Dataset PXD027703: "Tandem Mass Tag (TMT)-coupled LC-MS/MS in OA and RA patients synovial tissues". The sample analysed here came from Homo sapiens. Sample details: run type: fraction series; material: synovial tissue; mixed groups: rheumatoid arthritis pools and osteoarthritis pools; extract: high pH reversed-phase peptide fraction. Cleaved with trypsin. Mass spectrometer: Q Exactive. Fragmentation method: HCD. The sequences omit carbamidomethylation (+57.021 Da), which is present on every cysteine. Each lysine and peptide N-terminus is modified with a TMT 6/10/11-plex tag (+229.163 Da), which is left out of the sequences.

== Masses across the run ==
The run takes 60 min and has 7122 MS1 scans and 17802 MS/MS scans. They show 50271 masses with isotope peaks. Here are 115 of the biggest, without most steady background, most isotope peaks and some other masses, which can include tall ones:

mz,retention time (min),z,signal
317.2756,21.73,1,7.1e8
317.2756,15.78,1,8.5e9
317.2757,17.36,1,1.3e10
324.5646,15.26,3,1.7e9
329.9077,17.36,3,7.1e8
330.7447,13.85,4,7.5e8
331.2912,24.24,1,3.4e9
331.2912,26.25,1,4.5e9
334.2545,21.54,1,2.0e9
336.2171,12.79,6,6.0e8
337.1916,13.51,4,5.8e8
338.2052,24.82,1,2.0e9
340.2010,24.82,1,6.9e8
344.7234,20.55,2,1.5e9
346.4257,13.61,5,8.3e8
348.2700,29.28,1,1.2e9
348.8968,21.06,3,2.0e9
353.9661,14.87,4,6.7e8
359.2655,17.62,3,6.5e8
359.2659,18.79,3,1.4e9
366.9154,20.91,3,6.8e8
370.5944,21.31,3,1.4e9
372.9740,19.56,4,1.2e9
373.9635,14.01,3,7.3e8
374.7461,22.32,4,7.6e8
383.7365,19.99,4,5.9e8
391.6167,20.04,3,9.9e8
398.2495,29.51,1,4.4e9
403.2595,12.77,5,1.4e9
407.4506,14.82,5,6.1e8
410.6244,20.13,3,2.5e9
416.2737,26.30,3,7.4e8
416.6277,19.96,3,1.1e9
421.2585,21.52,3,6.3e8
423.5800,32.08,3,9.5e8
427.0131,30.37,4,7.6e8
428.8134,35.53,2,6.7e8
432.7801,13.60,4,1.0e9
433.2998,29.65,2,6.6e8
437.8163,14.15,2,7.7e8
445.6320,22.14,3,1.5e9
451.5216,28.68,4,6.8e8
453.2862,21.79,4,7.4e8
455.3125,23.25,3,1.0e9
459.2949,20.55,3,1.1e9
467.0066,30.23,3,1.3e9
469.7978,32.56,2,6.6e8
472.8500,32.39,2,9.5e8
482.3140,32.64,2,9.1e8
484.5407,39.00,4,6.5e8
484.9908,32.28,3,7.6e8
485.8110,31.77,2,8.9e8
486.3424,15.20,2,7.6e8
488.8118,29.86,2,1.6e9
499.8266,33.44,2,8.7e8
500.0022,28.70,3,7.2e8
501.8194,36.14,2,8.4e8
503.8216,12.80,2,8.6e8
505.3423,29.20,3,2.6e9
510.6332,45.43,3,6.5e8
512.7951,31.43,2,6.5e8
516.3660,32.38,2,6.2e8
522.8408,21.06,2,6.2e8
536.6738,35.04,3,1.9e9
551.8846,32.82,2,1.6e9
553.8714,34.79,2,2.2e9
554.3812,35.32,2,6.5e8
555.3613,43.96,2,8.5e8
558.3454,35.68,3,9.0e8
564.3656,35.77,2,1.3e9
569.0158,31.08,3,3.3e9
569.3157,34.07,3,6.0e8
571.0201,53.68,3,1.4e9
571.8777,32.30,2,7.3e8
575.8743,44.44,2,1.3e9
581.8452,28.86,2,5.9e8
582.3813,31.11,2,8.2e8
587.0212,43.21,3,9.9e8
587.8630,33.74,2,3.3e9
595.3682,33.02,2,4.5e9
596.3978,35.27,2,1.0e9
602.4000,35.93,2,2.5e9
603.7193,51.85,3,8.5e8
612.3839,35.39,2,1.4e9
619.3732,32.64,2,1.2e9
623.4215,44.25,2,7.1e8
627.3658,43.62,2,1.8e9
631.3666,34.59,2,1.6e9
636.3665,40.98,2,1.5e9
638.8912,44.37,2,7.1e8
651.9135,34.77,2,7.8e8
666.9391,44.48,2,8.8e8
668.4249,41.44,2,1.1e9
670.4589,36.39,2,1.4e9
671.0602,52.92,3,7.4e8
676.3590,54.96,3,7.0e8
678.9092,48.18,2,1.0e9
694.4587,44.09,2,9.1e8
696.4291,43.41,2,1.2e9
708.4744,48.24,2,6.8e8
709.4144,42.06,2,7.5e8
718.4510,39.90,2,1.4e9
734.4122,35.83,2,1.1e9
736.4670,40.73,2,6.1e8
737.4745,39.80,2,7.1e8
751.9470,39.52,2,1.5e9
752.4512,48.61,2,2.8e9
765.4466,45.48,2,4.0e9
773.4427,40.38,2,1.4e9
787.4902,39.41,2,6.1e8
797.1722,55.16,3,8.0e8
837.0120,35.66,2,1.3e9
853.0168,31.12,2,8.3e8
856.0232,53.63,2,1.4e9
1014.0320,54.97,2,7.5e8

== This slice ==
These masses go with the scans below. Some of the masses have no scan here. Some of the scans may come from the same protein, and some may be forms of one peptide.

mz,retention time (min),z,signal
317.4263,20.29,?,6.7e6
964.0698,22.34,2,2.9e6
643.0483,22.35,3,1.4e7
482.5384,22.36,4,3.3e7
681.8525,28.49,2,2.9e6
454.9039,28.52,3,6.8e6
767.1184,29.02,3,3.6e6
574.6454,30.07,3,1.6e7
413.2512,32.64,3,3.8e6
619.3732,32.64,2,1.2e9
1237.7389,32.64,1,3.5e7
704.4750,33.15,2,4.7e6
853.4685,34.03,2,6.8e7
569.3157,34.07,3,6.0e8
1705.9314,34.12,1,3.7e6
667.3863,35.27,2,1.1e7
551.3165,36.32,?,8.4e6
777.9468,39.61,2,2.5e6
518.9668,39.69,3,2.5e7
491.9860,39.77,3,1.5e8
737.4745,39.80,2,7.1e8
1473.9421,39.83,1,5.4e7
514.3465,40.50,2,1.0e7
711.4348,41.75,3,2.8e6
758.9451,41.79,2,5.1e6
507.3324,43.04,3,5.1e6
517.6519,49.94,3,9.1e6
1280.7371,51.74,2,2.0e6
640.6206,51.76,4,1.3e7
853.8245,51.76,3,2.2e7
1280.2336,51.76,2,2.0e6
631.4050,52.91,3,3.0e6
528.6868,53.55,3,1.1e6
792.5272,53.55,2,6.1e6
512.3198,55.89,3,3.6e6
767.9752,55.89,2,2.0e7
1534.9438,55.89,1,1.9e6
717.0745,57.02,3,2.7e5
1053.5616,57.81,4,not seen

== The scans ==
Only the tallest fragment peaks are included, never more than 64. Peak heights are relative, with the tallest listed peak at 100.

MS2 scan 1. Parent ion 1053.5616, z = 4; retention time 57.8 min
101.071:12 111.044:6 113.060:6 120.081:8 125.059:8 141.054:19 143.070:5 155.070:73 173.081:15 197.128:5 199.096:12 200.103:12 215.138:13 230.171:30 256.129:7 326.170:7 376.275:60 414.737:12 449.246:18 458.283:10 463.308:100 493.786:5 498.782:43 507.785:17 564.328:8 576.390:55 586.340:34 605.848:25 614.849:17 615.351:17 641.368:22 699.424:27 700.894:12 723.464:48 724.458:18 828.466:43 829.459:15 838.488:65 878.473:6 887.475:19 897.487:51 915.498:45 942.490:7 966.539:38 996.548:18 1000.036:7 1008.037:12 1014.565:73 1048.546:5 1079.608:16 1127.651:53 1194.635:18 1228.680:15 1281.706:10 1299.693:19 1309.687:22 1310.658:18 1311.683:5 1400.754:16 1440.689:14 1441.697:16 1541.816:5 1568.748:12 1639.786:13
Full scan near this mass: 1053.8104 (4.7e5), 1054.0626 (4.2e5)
Fragment matches:
  376.275 y1 +K
  463.308 y2 +S
  576.390 y3 +L
  723.464 y4 +F
  838.488 y5 +D
  966.539 y6 +Q
  1309.687 y9 +DDL
  1048.546 y16++
  458.283 b2 +LD
  586.340 b3 +Q
  699.424 b4 +I
  828.466 b5 +E
  915.498 b6 +S
  1014.565 b7 +V
  1127.651 b8 +I
  897.487 b6-H2O
  996.548 b7-H2O
  197.128 internal IT-H2O
  200.103 internal AQ
  215.138 internal IT
  101.071 Q immonium
  120.081 F immonium
  230.171 intact tag
Likeliest peptide: LDQIESVITATSANTQLVLETLAQMDDLQDFLSK via the M+2 peak
Assignment confidence: 0.90

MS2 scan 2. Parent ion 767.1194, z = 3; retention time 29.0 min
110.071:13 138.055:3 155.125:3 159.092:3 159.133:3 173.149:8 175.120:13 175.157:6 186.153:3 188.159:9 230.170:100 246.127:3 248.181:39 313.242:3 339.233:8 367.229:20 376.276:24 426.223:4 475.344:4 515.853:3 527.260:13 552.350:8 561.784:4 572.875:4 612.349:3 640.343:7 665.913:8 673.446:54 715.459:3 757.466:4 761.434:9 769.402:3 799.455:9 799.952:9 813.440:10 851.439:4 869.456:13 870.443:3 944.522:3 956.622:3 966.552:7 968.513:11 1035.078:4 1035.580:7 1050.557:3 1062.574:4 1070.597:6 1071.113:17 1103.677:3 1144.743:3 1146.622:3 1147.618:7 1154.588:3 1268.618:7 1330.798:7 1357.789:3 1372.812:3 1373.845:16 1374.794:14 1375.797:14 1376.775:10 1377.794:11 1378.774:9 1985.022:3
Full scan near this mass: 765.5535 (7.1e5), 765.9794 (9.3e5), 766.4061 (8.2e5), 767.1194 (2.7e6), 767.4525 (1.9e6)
Fragment matches:
  376.276 y1 +K
  475.344 y2 +V
  673.446 y4 +PT
  515.853 y5++ +K
  1144.743 y6 +N
  572.875 y6++
  665.913 y7++ +W
  715.459 y8++ +V
  966.552 y12++
  367.229 b1 +H
  527.260 b2 +C
  640.343 b3 +L
  869.456 b5 +QT
  968.513 b6 +V
  1154.588 b7 +W
  1268.618 b8 +N
  813.440 b9++ +K
  757.466 y9-NH3++
  851.439 b5-H2O
  426.223 b5-H2O++
  339.233 a1
  612.349 a3
  110.071 H immonium
  159.092 W immonium
  230.170 intact tag
Likeliest peptide: HCLQTVWNKPTVK via the M+1 peak
Assignment confidence: 0.99

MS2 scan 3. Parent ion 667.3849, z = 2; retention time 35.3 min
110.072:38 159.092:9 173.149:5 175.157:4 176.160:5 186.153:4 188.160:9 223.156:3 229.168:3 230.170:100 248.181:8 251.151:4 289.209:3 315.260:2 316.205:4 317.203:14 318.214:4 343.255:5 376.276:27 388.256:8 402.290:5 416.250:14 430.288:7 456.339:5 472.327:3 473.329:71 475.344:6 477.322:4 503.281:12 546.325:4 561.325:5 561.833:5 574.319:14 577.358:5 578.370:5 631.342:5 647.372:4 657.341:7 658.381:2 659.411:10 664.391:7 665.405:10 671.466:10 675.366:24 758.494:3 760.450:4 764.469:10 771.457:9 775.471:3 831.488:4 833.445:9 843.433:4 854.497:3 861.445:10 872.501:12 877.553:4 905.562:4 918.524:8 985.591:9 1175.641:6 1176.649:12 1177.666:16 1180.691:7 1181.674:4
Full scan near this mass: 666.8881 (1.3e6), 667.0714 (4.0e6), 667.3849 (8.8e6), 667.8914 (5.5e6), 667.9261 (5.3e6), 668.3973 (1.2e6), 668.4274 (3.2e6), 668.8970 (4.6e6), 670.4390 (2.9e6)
Fragment matches: no ion series assigned
Likeliest peptide: no peptide assigned
Some peaks fit a peptide that may have been co-isolated: SIFSPVVK [z=2] - y1 376.276, b2 430.288, y2 475.344, b3 577.358, b4 664.391, y4 671.466, y5 758.494, y6 905.562

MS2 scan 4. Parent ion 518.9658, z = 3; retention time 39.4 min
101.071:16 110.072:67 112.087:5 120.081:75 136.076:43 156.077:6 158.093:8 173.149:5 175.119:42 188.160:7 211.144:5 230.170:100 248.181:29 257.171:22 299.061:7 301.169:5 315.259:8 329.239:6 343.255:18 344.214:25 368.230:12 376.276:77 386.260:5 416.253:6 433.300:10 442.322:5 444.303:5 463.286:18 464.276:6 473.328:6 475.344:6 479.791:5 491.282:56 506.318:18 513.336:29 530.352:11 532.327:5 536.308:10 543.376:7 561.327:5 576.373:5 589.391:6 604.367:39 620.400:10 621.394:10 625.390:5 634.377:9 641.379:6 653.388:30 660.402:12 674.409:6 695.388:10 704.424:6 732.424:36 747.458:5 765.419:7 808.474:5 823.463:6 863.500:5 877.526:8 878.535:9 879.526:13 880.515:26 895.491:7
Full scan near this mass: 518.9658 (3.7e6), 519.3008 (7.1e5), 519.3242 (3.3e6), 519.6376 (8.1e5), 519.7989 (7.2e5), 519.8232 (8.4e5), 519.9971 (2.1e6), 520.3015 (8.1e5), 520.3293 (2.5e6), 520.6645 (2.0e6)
Fragment matches:
  376.276 y1 +K
  513.336 y2 +H
  257.171 y2++
  660.402 y3 +F
  823.463 y4 +Y
  344.214 b1 +N
  491.282 b2 +F
  604.367 b3 +I
  732.424 b4 +Q
  895.491 b5 +Y
  463.286 a2
  576.373 a3
  101.071 Q immonium
  110.072 H immonium
  120.081 F immonium
  136.076 Y immonium
  230.170 intact tag
Likeliest peptide: NFIQYFHK
Assignment confidence: 0.99

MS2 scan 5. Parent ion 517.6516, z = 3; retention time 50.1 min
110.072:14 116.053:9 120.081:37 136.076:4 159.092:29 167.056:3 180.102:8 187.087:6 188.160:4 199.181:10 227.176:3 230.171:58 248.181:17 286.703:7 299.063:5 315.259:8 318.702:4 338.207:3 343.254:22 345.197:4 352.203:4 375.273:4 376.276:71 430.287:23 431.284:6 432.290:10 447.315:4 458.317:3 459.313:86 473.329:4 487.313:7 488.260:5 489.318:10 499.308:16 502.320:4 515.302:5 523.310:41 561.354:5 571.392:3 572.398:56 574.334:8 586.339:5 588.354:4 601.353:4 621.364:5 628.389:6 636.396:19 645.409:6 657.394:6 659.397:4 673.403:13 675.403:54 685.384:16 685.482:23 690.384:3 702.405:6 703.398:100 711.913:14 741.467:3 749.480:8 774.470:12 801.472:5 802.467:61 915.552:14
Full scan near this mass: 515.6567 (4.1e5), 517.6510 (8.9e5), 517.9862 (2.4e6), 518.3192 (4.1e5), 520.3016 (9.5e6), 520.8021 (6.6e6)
Fragment matches:
  376.276 y1 +K
  523.310 y2 +M(ox)
  636.396 y3 +L
  318.702 y3++
  749.480 y4 +L
  343.254 b1 +L
  430.287 b2 +S
  703.398 b4 +SW
  802.467 b5 +V
  915.552 b6 +L
  459.313 y2-CH4SO
  572.398 y3-CH4SO
  286.703 y3-CH4SO++
  685.482 y4-CH4SO
  499.308 b3-H2O
  685.384 b4-H2O
  315.259 a1
  675.403 a4
  774.470 a5
  199.181 internal LL-CO
  227.176 internal LL
  159.092 W immonium
  230.171 intact tag
Likeliest peptide: LSSWVLLM(ox)K
Assignment confidence: 0.99

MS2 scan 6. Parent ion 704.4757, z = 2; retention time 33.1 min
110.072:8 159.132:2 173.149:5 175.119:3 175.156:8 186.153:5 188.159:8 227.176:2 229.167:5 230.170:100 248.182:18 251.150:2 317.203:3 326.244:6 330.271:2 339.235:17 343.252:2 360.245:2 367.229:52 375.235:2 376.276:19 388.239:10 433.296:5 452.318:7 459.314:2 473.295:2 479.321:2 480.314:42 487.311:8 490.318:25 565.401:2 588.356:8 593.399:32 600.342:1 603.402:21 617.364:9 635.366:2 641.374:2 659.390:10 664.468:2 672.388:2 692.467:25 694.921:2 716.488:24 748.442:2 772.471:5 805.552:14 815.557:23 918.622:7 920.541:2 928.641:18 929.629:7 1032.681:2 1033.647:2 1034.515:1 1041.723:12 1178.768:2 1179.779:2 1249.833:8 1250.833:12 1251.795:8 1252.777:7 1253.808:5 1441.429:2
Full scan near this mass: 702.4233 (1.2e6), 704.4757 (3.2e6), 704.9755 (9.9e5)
Fragment matches:
  376.276 y1 +K
  490.318 y2 +N
  603.402 y3 +I
  716.488 y4 +L
  815.557 y5 +V
  928.641 y6 +I
  1041.723 y7 +L
  367.229 b1 +H
  480.314 b2 +L
  593.399 b3 +I
  692.467 b4 +V
  805.552 b5 +L
  1032.681 b7 +IN
  473.295 y2-NH3
  339.235 a1
  452.318 a2
  565.401 a3
  664.468 a4
  227.176 internal LI
  326.244 internal LIV
  110.072 H immonium
  230.170 intact tag
Likeliest peptide: HLIVLINK
Assignment confidence: 0.99

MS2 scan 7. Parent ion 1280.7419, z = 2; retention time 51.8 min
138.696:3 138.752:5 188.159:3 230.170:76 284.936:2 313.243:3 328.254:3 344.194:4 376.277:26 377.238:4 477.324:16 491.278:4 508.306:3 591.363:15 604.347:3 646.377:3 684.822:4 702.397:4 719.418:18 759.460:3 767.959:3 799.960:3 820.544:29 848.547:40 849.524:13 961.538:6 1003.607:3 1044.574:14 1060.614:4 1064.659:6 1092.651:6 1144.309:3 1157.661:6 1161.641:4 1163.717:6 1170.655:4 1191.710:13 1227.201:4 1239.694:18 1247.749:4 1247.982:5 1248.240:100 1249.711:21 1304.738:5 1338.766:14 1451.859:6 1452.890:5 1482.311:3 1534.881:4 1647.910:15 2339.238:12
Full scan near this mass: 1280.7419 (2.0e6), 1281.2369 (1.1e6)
Fragment matches:
  376.277 y1 +K
  477.324 y2 +T
  591.363 y3 +N
  719.418 y4 +Q
  961.538 y6 +IE
  377.238 b1 +F
  491.278 b2 +N
  848.547 b3 +K
  1092.651 b5 +PF
  1191.710 b6 +V
  1338.766 b7 +F
  1451.859 b8 +L
  799.960 b9++ +M(ox)
  702.397 y4-NH3
  1157.661 y8-CH4SO
  1304.738 y9-CH4SO
  1647.910 y12-CH4SO
  820.544 a3
  1064.659 a5
  344.194 internal PFV
  604.347 internal PFVFL
  230.170 intact tag
Likeliest peptide: FNKPFVFLM(ox)IEQNTK via the M+1 peak
Assignment confidence: 0.99

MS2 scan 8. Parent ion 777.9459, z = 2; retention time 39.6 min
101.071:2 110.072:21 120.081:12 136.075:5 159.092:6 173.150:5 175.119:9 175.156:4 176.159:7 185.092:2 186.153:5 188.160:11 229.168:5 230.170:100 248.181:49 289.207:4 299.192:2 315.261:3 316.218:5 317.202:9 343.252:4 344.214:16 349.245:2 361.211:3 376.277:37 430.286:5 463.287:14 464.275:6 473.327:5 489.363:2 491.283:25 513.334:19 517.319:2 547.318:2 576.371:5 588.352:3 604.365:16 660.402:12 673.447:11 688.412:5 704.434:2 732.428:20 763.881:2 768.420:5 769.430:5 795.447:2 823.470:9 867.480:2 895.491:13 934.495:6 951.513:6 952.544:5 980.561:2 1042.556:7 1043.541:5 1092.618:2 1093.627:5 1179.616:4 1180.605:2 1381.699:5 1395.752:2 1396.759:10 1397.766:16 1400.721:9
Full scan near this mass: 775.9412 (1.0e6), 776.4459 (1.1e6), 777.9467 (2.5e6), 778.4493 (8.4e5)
The same neutral mass as scan 4, at another charge and at about the same time. Shared peaks include that scan's b2, b3, b4, b5, y1, y2, y3 and y4.
Fragment matches:
  376.277 y1 +K
  513.334 y2 +H
  660.402 y3 +F
  823.470 y4 +Y
  951.513 y5 +Q
  344.214 b1 +N
  491.283 b2 +F
  604.365 b3 +I
  732.428 b4 +Q
  895.491 b5 +Y
  1042.556 b6 +F
  1179.616 b7 +H
  934.495 y5-NH3
  316.218 a1
  463.287 a2
  576.371 a3
  704.434 a4
  769.430 p-NH3++
  101.071 Q immonium
  110.072 H immonium
  120.081 F immonium
  136.075 Y immonium
  230.170 intact tag
Likeliest peptide: NFIQYFHK
Assignment confidence: 0.99

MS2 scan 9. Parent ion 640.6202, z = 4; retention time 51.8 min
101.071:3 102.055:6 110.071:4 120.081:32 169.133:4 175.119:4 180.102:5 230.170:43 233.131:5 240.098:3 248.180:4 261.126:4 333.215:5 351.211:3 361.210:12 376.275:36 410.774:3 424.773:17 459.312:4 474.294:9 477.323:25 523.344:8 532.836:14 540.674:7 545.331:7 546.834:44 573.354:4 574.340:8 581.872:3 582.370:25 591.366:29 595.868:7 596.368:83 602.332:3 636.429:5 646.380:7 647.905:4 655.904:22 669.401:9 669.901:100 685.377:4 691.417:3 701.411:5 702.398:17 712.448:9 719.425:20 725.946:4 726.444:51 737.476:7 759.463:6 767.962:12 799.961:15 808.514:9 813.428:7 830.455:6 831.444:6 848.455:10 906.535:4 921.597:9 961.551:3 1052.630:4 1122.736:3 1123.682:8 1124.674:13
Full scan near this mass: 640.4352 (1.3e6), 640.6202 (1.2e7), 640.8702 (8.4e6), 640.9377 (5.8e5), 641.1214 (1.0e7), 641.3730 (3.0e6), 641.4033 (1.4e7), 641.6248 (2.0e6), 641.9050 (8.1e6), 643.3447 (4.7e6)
Fragment matches:
  376.275 y1 +K
  477.323 y2 +T
  591.366 y3 +N
  719.425 y4 +Q
  961.551 y6 +IE
  424.773 b3++ +FNK
  546.834 b5++ +PF
  596.368 b6++ +V
  669.901 b7++ +F
  726.444 b8++ +L
  799.961 b9++ +M(ox)
  459.312 y2-H2O
  573.354 y3-H2O
  574.340 y3-NH3
  701.411 y4-H2O
  702.398 y4-NH3
  351.211 y4-H2O++
  830.455 y5-H2O
  831.444 y5-NH3
  602.332 y8-H2O++
  233.131 internal LM(ox)-CO
  261.126 internal LM(ox)
  101.071 Q immonium
  102.055 E immonium
  120.081 F immonium
  230.170 intact tag
Likeliest peptide: FNKPFVFLM(ox)IEQNTK
Assignment confidence: 0.99
Probable co-eluting peptide: MLATLFK [z=2] - b2 474.294, y2 523.344, b3 545.331, y3 636.429, b4 646.380, y4 737.476, b5 759.463, y5 808.514, b6 906.535, y6 921.597

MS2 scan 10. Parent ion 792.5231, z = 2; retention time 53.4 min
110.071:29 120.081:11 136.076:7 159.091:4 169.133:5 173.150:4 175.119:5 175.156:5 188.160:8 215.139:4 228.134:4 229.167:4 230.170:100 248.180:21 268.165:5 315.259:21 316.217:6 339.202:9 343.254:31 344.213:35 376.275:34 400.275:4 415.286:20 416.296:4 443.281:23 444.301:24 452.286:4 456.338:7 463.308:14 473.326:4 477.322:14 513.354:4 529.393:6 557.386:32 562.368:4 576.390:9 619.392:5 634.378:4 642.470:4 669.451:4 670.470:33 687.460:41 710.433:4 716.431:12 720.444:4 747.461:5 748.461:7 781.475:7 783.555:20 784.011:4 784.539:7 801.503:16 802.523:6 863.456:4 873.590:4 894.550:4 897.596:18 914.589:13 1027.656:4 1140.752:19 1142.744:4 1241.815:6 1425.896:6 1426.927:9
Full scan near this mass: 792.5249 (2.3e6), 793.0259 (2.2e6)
Fragment matches:
  376.275 y1 +K
  477.322 y2 +T
  687.460 y4 +PL
  801.503 y5 +N
  914.589 y6 +L
  1140.752 y8 +LI
  343.254 b1 +L
  444.301 b2 +T
  557.386 b3 +L
  670.470 b4 +I
  783.555 b5 +L
  897.596 b6 +N
  669.451 y4-H2O
  562.368 y8-NH3++
  315.259 a1
  529.393 a3
  642.470 a4
  784.011 p-NH3++
  215.139 internal TL
  228.134 internal LN
  230.170 intact tag
Likeliest peptide: LTLILNPLTK
Assignment confidence: 0.90

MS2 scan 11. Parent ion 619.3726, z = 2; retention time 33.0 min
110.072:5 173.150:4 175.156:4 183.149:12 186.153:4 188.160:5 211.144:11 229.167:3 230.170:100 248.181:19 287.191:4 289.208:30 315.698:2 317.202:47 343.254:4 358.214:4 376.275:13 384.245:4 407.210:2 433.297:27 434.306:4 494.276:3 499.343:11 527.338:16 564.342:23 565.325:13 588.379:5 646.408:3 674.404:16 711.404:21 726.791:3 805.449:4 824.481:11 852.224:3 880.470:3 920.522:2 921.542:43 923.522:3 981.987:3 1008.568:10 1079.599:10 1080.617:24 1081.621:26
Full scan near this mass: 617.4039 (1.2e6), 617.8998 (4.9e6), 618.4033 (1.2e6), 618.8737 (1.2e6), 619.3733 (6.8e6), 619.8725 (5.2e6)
Fragment matches:
  376.275 y1 +K
  433.297 y2 +G
  564.342 y3 +M
  711.404 y4 +F
  921.542 y6 +PL
  317.202 b1 +S
  527.338 b3 +PL
  674.404 b4 +F
  805.449 b5 +M
  289.208 a1
  499.343 a3
  646.408 a4
  183.149 internal PL-CO
  211.144 internal PL
  358.214 internal PLF
  230.170 intact tag
Likeliest peptide: SPLFMGK
Assignment confidence: 0.99

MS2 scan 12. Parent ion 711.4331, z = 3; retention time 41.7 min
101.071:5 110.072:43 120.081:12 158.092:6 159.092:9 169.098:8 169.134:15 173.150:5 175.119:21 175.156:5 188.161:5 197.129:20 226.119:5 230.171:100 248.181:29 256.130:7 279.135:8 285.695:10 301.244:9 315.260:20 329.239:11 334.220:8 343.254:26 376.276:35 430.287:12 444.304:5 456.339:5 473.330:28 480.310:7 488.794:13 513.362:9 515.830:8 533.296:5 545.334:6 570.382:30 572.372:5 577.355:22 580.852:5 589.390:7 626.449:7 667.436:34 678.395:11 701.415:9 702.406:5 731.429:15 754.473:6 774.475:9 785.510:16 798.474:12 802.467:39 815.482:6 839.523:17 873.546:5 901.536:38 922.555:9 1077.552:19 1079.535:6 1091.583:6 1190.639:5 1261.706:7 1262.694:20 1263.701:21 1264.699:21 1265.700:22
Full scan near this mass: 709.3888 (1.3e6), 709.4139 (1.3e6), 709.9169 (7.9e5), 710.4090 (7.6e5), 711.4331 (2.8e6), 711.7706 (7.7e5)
Fragment matches:
  376.276 y1 +K
  473.330 y2 +P
  570.382 y3 +P
  285.695 y3++
  667.436 y4 +P
  334.220 y4++
  754.473 y5 +S
  922.555 y7 +PA
  430.287 b2 +TV
  577.355 b3 +F
  731.429 b5 +PG
  802.467 b6 +A
  901.536 b7 +V
  774.475 a6
  873.546 a7
  226.119 internal PGA
  256.130 internal PAS
  120.081 F immonium
  230.171 intact tag
Likeliest peptide: TVFPGAVPVLPASPPPK
Assignment confidence: 0.99

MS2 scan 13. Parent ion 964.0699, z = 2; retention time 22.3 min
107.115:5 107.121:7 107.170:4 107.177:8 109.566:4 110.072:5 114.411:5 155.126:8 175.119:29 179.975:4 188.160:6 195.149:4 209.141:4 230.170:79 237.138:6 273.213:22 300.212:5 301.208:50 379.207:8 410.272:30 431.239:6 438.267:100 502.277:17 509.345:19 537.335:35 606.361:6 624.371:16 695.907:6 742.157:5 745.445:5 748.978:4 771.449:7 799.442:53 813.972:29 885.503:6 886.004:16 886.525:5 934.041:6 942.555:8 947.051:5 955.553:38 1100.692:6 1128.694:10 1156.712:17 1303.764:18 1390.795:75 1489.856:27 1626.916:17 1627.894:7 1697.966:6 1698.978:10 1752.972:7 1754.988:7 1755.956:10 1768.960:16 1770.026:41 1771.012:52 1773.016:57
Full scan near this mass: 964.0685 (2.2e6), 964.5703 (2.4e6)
Fragment matches:
  175.119 y1 +R
  431.239 y3 +QQ
  502.277 y4 +A
  799.442 y7 +PTV
  1156.712 y8 +K
  1303.764 y9 +F
  1390.795 y10 +S
  695.907 y10++
  1489.856 y11 +V
  745.445 y11++
  1626.916 y12 +H
  813.972 y12++
  301.208 b1 +A
  438.267 b2 +H
  537.335 b3 +V
  624.371 b4 +S
  771.449 b5 +F
  1128.694 b6 +K
  606.361 b4-H2O
  273.213 a1
  410.272 a2
  509.345 a3
  955.553 p-NH3++
  110.072 H immonium
  230.170 intact tag
Likeliest peptide: AHVSFKPTVAQQR
Assignment confidence: 0.99

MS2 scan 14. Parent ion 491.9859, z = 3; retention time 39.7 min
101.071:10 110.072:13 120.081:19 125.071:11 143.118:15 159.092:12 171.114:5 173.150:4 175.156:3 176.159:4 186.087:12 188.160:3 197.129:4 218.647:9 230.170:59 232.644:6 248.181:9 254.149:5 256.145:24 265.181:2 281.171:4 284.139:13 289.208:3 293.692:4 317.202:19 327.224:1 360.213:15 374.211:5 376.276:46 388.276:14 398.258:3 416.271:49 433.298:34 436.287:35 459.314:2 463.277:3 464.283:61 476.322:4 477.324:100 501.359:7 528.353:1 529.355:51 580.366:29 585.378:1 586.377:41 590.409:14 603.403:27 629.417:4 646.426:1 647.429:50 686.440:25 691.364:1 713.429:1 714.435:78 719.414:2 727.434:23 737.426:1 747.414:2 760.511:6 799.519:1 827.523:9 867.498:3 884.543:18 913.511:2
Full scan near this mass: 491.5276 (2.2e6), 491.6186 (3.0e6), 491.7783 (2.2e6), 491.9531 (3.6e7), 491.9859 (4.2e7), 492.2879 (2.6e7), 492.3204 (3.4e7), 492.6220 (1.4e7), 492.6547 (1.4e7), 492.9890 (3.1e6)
Fragment matches:
  376.276 y1 +K
  477.324 y2 +T
  590.409 y3 +I
  647.429 y4 +G
  760.511 y5 +L
  317.202 b1 +S
  416.271 b2 +V
  529.355 b3 +L
  586.377 b4 +G
  714.435 b5 +Q
  827.523 b6 +L
  884.543 b7 +G
  459.314 y2-H2O
  629.417 y4-H2O
  398.258 b2-H2O
  289.208 a1
  388.276 a2
  501.359 a3
  686.440 a5
  799.519 a6
  143.118 internal LG-CO
  171.114 internal LG
  186.087 internal GQ
  101.071 Q immonium
  230.170 intact tag
Likeliest peptide: SVLGQLGITK
Assignment confidence: 0.99

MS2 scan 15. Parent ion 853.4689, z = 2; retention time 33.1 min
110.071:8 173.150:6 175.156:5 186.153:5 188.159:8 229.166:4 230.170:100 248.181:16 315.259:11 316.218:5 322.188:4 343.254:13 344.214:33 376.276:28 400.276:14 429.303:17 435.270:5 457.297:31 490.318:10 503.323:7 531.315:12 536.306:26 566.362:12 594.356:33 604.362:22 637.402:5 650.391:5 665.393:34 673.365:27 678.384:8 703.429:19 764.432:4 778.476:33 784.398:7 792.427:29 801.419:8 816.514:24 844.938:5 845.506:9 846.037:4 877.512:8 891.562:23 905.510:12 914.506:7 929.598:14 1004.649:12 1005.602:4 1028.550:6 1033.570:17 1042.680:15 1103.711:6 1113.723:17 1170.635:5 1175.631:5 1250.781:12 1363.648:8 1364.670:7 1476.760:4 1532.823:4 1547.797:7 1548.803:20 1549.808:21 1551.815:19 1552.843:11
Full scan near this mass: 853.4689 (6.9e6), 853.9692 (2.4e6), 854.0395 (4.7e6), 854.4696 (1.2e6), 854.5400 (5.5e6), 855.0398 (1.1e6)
Fragment matches:
  376.276 y1 +K
  536.306 y2 +C
  673.365 y3 +H
  801.419 y4 +Q
  914.506 y5 +I
  1028.550 y6 +N
  343.254 b1 +L
  400.276 b2 +G
  531.315 b3 +M
  678.384 b4 +F
  792.427 b5 +N
  905.510 b6 +I
  1033.570 b7 +Q
  1170.635 b8 +H
  784.398 y4-NH3
  315.259 a1
  503.323 a3
  650.391 a4
  764.432 a5
  877.512 a6
  110.071 H immonium
  230.170 intact tag
Likeliest peptide: LGMFNIQHCK
Assignment confidence: 0.99
Probable co-eluting peptide: NLHALILVNNK [z=2] - b2 457.297, y2 490.318, b3 594.356, y3 604.362, b4 665.393, y4 703.429, b5 778.476, y5 816.514, b6 891.562, y6 929.598, b7 1004.649, y7 1042.680, b8 1103.711, y8 1113.723, y9 1250.781

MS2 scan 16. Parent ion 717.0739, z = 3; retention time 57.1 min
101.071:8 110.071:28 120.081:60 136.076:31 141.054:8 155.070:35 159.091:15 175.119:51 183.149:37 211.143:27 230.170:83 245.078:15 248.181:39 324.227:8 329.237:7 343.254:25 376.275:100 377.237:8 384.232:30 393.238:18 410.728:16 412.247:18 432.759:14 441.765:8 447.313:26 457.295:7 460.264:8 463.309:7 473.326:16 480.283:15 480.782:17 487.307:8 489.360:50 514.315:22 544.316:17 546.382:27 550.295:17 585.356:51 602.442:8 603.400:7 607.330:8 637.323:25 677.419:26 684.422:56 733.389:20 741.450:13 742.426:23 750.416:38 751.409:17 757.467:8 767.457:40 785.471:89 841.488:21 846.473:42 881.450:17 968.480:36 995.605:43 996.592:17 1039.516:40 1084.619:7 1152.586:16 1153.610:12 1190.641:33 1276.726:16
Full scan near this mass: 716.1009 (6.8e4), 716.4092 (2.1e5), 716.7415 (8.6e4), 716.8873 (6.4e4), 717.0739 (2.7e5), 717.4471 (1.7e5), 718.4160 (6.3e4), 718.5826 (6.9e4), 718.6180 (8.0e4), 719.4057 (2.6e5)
Fragment matches:
  175.119 y1 +R
  550.295 y4 +FID
  637.323 y5 +S
  750.416 y6 +I
  881.450 y7 +M
  968.480 y8 +S
  1039.516 y9 +A
  329.237 b1 +V
  457.295 b2 +Q
  514.315 b3 +G
  585.356 b4 +A
  684.422 b5 +V
  785.471 b6 +T
  995.605 b8 +PL
  733.389 y6-NH3
  767.457 b6-H2O
  324.227 internal PLL
  101.071 Q immonium
  120.081 F immonium
  230.170 intact tag
Likeliest peptide: VQGAVTPLLASMISFIDR via the M+2 peak
Assignment confidence: 0.99

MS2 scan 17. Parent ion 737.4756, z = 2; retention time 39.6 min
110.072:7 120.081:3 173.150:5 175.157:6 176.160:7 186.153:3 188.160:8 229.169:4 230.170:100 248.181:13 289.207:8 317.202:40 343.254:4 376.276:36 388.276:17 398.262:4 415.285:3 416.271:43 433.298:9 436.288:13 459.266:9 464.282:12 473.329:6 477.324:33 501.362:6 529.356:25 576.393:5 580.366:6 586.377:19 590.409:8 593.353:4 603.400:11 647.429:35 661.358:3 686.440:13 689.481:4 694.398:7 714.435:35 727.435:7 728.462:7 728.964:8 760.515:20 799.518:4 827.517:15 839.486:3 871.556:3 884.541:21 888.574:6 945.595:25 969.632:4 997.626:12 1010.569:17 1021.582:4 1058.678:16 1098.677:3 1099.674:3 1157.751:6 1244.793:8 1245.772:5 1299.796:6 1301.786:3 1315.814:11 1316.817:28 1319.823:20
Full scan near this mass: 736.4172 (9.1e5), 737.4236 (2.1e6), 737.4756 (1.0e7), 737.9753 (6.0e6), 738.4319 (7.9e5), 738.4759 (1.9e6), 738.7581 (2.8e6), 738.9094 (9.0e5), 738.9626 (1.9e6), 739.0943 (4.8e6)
Same neutral mass as scan 14, in a different charge state and at about the same time. Shared peaks include that scan's b5, b6, b7, y1, y2, y3, y4 and y5.
Fragment matches:
  376.276 y1 +K
  477.324 y2 +T
  590.409 y3 +I
  647.429 y4 +G
  760.515 y5 +L
  888.574 y6 +Q
  945.595 y7 +G
  1058.678 y8 +L
  1157.751 y9 +V
  317.202 b1 +S
  416.271 b2 +V
  529.356 b3 +L
  586.377 b4 +G
  714.435 b5 +Q
  827.517 b6 +L
  884.541 b7 +G
  997.626 b8 +I
  1098.677 b9 +T
  398.262 b2-H2O
  289.207 a1
  388.276 a2
  501.362 a3
  686.440 a5
  969.632 a8
  728.964 p-NH3++
  230.170 intact tag
  1099.674 b9 M+1
Likeliest peptide: SVLGQLGITK
Assignment confidence: 0.99

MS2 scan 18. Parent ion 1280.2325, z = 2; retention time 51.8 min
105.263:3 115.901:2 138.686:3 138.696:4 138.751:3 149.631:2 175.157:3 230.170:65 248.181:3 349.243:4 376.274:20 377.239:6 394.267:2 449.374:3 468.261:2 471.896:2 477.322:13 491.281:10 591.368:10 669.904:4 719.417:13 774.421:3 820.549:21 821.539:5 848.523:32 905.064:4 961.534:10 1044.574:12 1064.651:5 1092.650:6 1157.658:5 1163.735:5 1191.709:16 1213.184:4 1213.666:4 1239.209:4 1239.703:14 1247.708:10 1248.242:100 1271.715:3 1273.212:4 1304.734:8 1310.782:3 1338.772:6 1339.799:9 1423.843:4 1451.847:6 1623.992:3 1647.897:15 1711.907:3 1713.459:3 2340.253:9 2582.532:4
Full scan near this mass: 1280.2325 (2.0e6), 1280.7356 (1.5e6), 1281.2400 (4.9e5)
Same neutral mass as scan 9, at another charge and at about the same time. The peaks in common include that scan's b7++, y1, y2, y3, y4 and y6.
Fragment matches:
  376.274 y1 +K
  477.322 y2 +T
  591.368 y3 +N
  719.417 y4 +Q
  961.534 y6 +IE
  1711.907 y12
  377.239 b1 +F
  491.281 b2 +N
  848.523 b3 +K
  1092.650 b5 +PF
  1191.709 b6 +V
  1338.772 b7 +F
  669.904 b7++
  1451.847 b8 +L
  1044.574 y7-CH4SO
  1157.658 y8-CH4SO
  1304.734 y9-CH4SO
  349.243 a1
  820.549 a3
  1064.651 a5
  1310.782 a7
  1271.715 p-NH3++
  230.170 intact tag
Likeliest peptide: FNKPFVFLM(ox)IEQNTK
Assignment confidence: 0.99

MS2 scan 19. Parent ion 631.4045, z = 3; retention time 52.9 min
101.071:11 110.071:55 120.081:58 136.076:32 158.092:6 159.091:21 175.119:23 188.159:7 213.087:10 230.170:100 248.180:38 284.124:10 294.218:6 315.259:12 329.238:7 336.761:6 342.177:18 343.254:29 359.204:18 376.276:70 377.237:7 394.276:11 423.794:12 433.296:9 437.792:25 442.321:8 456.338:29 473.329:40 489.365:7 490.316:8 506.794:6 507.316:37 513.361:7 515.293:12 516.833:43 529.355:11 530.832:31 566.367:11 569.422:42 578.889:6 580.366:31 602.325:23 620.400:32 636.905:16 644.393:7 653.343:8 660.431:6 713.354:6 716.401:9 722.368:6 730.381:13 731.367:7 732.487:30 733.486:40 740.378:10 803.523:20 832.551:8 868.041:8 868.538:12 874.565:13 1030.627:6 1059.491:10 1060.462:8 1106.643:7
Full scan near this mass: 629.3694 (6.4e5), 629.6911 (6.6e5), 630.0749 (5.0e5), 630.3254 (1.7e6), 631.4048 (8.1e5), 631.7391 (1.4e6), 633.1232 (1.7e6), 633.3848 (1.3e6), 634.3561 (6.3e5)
Fragment matches:
  376.276 y1 +K
  507.316 y2 +M
  620.400 y3 +L
  733.486 y4 +L
  832.551 y5 +V
  294.218 b1++ +K
  394.276 b3++ +LS
  437.792 b4++ +S
  530.832 b5++ +W
  580.366 b6++ +V
  636.905 b7++ +L
  644.393 y9-H2O++
  159.091 W immonium
  230.170 intact tag
Likeliest peptide: KLSSWVLLMK
Assignment confidence: 0.99

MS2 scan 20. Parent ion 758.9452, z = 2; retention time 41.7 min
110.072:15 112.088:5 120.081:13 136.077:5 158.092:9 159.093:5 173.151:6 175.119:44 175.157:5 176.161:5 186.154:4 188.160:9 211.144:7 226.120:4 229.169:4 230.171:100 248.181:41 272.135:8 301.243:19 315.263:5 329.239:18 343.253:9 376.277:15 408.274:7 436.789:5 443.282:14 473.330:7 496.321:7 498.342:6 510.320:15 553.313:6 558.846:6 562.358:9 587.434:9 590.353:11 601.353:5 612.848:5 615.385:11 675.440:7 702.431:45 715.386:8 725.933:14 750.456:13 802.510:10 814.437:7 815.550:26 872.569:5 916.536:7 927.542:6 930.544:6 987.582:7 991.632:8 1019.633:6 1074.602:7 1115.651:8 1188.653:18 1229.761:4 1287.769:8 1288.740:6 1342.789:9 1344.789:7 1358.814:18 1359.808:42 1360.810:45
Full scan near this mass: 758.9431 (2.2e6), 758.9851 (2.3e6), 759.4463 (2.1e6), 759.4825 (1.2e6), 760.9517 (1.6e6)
Fragment matches:
  175.119 y1 +R
  601.353 y6
  715.386 y7 +N
  814.437 y8 +V
  927.542 y9 +L
  1074.602 y10 +F
  1188.653 y11 +N
  329.239 b1 +V
  443.282 b2 +N
  590.353 b3 +F
  802.510 b5 +LV
  916.536 b6 +N
  987.582 b7 +A
  1115.651 b9 +AG
  1342.789 b11 +IN
  158.092 y1-NH3
  272.135 y2-NH3
  301.243 a1
  562.358 a3
  112.088 R-NH3 immonium
  120.081 F immonium
  230.171 intact tag
Likeliest peptide: VNFLVNAAGINR
Assignment confidence: 0.99

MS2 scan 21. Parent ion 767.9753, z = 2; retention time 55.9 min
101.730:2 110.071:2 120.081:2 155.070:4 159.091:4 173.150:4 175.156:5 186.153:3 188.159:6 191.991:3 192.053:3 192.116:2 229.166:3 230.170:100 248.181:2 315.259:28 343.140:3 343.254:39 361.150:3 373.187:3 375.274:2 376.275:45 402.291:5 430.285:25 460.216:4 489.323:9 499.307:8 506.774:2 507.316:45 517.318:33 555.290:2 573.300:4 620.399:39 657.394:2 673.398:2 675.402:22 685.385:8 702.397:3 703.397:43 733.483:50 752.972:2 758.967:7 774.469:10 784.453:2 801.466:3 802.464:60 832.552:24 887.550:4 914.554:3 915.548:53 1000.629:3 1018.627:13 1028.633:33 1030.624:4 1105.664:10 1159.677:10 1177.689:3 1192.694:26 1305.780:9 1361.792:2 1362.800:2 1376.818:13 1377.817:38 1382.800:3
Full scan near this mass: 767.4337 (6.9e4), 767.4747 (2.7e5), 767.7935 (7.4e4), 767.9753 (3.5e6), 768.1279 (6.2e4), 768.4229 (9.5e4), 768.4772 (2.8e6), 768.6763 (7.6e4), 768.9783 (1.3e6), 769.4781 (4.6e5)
Compared with scan 5, this peptide measures about 16.00 Da lighter. Recurring here: scan 5's b1, b2, b4, b5, b6 and y1. Moved by the same mass: that scan's y2 to 507.316, y3 to 620.399, y4 to 733.483.
Fragment matches:
  376.275 y1 +K
  507.316 y2 +M
  620.399 y3 +L
  733.483 y4 +L
  832.552 y5 +V
  1018.627 y6 +W
  1105.664 y7 +S
  1192.694 y8 +S
  343.254 b1 +L
  430.285 b2 +S
  517.318 b3 +S
  703.397 b4 +W
  802.464 b5 +V
  915.548 b6 +L
  1028.633 b7 +L
  1159.677 b8 +M
  499.307 b3-H2O
  685.385 b4-H2O
  784.453 b5-H2O
  315.259 a1
  402.291 a2
  489.323 a3
  675.402 a4
  774.469 a5
  887.550 a6
  758.967 p-H2O++
  343.140 internal SSW-H2O
  361.150 internal SSW
  373.187 internal SWV
  460.216 internal SSWV
  159.091 W immonium
  230.170 intact tag
Likeliest peptide: LSSWVLLMK
Assignment confidence: 0.99

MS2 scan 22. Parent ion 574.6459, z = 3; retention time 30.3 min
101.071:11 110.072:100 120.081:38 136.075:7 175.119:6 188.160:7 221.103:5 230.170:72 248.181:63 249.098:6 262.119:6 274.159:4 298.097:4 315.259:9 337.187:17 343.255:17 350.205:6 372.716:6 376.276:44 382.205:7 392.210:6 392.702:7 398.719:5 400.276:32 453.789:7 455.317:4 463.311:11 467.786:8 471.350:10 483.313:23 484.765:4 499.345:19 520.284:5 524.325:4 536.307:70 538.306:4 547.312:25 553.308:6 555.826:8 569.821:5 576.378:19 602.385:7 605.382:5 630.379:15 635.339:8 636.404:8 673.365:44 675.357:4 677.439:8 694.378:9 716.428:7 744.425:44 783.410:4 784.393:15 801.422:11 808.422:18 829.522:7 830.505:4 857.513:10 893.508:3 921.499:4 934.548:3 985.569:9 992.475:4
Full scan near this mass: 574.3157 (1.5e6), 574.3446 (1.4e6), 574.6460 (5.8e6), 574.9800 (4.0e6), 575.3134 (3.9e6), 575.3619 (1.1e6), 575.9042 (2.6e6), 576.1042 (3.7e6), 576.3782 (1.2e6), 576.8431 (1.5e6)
Relative to scan 15, the neutral mass is about 15.99 Da heavier. Shared peaks include that scan's b1, b2, y1, y2, y3 and y4. Shifted by that mass: that scan's b3 to 547.312, b4 to 694.378, b5 to 808.422, b6 to 921.499.
Fragment matches:
  376.276 y1 +K
  536.307 y2 +C
  673.365 y3 +H
  337.187 y3++
  801.422 y4 +Q
  343.255 b1 +L
  400.276 b2 +G
  547.312 b3 +M(ox)
  694.378 b4 +F
  808.422 b5 +N
  921.499 b6 +I
  783.410 y4-H2O
  784.393 y4-NH3
  392.702 y4-NH3++
  483.313 b3-CH4SO
  630.379 b4-CH4SO
  744.425 b5-CH4SO
  857.513 b6-CH4SO
  985.569 b7-CH4SO
  315.259 a1
  893.508 a6
  262.119 internal FN
  298.097 internal HC
  101.071 Q immonium
  110.072 H immonium
  120.081 F immonium
  230.170 intact tag
Likeliest peptide: LGM(ox)FNIQHCK
Assignment confidence: 0.99

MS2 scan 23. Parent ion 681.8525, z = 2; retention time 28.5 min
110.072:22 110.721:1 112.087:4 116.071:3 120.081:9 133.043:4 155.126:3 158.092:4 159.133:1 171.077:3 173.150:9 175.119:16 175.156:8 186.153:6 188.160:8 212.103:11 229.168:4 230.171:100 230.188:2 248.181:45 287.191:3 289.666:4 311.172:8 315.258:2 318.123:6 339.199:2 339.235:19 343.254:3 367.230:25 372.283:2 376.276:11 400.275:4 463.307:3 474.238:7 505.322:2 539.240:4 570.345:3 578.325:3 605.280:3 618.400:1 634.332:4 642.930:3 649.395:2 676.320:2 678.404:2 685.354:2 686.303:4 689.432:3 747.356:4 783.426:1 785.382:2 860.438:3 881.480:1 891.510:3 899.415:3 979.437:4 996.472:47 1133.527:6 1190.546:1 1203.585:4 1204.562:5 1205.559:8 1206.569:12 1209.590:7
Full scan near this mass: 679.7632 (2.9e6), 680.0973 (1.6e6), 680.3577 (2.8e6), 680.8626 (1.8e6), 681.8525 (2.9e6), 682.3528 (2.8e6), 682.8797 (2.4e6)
Fragment matches:
  175.119 y1 +R
  539.240 y4 +GFC
  686.303 y5 +F
  785.382 y6 +V
  899.415 y7 +N
  996.472 y8 +P
  367.230 b1 +H
  578.325 b3 +PN
  339.199 b4++ +V
  881.480 b6 +FG
  158.092 y1-NH3
  318.123 y2-NH3
  979.437 y8-NH3
  339.235 a1
  311.172 internal PNV
  110.072 H immonium
  112.087 R-NH3 immonium
  120.081 F immonium
  133.043 C(cam) immonium
  230.171 intact tag
Likeliest peptide: HPNVFGFCR
Assignment confidence: 0.99

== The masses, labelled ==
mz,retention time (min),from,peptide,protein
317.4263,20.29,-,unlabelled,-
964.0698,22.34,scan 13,AHVSFKPTVAQQR,ITIH2
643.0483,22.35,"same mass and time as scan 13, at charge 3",AHVSFKPTVAQQR,ITIH2
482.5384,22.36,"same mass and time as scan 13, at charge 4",AHVSFKPTVAQQR,ITIH2
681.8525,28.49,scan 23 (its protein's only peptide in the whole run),HPNVFGFCR,HRG (rests on one peptide)
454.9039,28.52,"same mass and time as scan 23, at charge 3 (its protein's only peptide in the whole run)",HPNVFGFCR,HRG (rests on one peptide)
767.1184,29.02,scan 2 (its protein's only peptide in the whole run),HCLQTVWNKPTVK via the M+1 peak,PSAP (rests on one peptide)
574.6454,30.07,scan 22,LGM(ox)FNIQHCK,SERPINA1
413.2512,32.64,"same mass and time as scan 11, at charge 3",SPLFMGK,SERPINA1
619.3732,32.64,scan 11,SPLFMGK,SERPINA1
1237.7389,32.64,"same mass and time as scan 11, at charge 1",SPLFMGK,SERPINA1
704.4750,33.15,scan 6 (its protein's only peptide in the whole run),HLIVLINK,GSPT1 (or a close relative) (rests on one peptide)
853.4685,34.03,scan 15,LGMFNIQHCK,SERPINA1
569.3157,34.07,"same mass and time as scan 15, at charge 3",LGMFNIQHCK,SERPINA1
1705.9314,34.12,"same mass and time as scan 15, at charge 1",LGMFNIQHCK,SERPINA1
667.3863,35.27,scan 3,unlabelled,-
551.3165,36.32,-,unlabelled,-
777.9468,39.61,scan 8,NFIQYFHK,EIF3L
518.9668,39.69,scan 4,NFIQYFHK,EIF3L
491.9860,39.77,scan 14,SVLGQLGITK,SERPINA1
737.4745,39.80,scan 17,SVLGQLGITK,SERPINA1
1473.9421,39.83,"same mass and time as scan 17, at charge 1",SVLGQLGITK,SERPINA1
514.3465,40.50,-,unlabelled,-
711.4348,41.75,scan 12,TVFPGAVPVLPASPPPK,EPS15L1
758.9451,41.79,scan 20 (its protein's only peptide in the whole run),VNFLVNAAGINR,CBR4 (rests on one peptide)
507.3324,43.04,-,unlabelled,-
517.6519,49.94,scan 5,LSSWVLLM(ox)K,SERPINA1
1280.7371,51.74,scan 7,FNKPFVFLM(ox)IEQNTK via the M+1 peak,SERPINA1
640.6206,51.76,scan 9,FNKPFVFLM(ox)IEQNTK,SERPINA1
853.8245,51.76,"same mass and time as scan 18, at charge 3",FNKPFVFLM(ox)IEQNTK,SERPINA1
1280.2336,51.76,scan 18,FNKPFVFLM(ox)IEQNTK,SERPINA1
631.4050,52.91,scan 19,KLSSWVLLMK,SERPINA1
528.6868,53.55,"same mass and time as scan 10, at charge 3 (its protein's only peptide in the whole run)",LTLILNPLTK,MT-ND4 (rests on one peptide)
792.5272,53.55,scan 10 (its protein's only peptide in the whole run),LTLILNPLTK,MT-ND4 (rests on one peptide)
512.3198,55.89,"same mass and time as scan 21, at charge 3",LSSWVLLMK,SERPINA1
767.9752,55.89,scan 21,LSSWVLLMK,SERPINA1
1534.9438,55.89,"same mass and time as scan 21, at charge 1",LSSWVLLMK,SERPINA1
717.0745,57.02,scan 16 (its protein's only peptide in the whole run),VQGAVTPLLASMISFIDR via the M+2 peak,RNF213 (rests on one peptide)
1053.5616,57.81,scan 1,LDQIESVITATSANTQLVLETLAQMDDLQDFLSK via the M+2 peak,ITIH2

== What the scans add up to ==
- Scans 1 and 13: 2 peptides of Inter-alpha-trypsin inhibitor heavy chain H2 (ITIH2, P19823). These scans cover residues 247-259 and 538-571 of its 946 residues.
- Scans 5, 7, 9, 11, 14, 15, 17, 18, 19, 21 and 22: 6 peptides of Alpha-1-antitrypsin (SERPINA1, P01009). These scans cover residues 248-267, 325-334 and 390-411 of its 418 residues.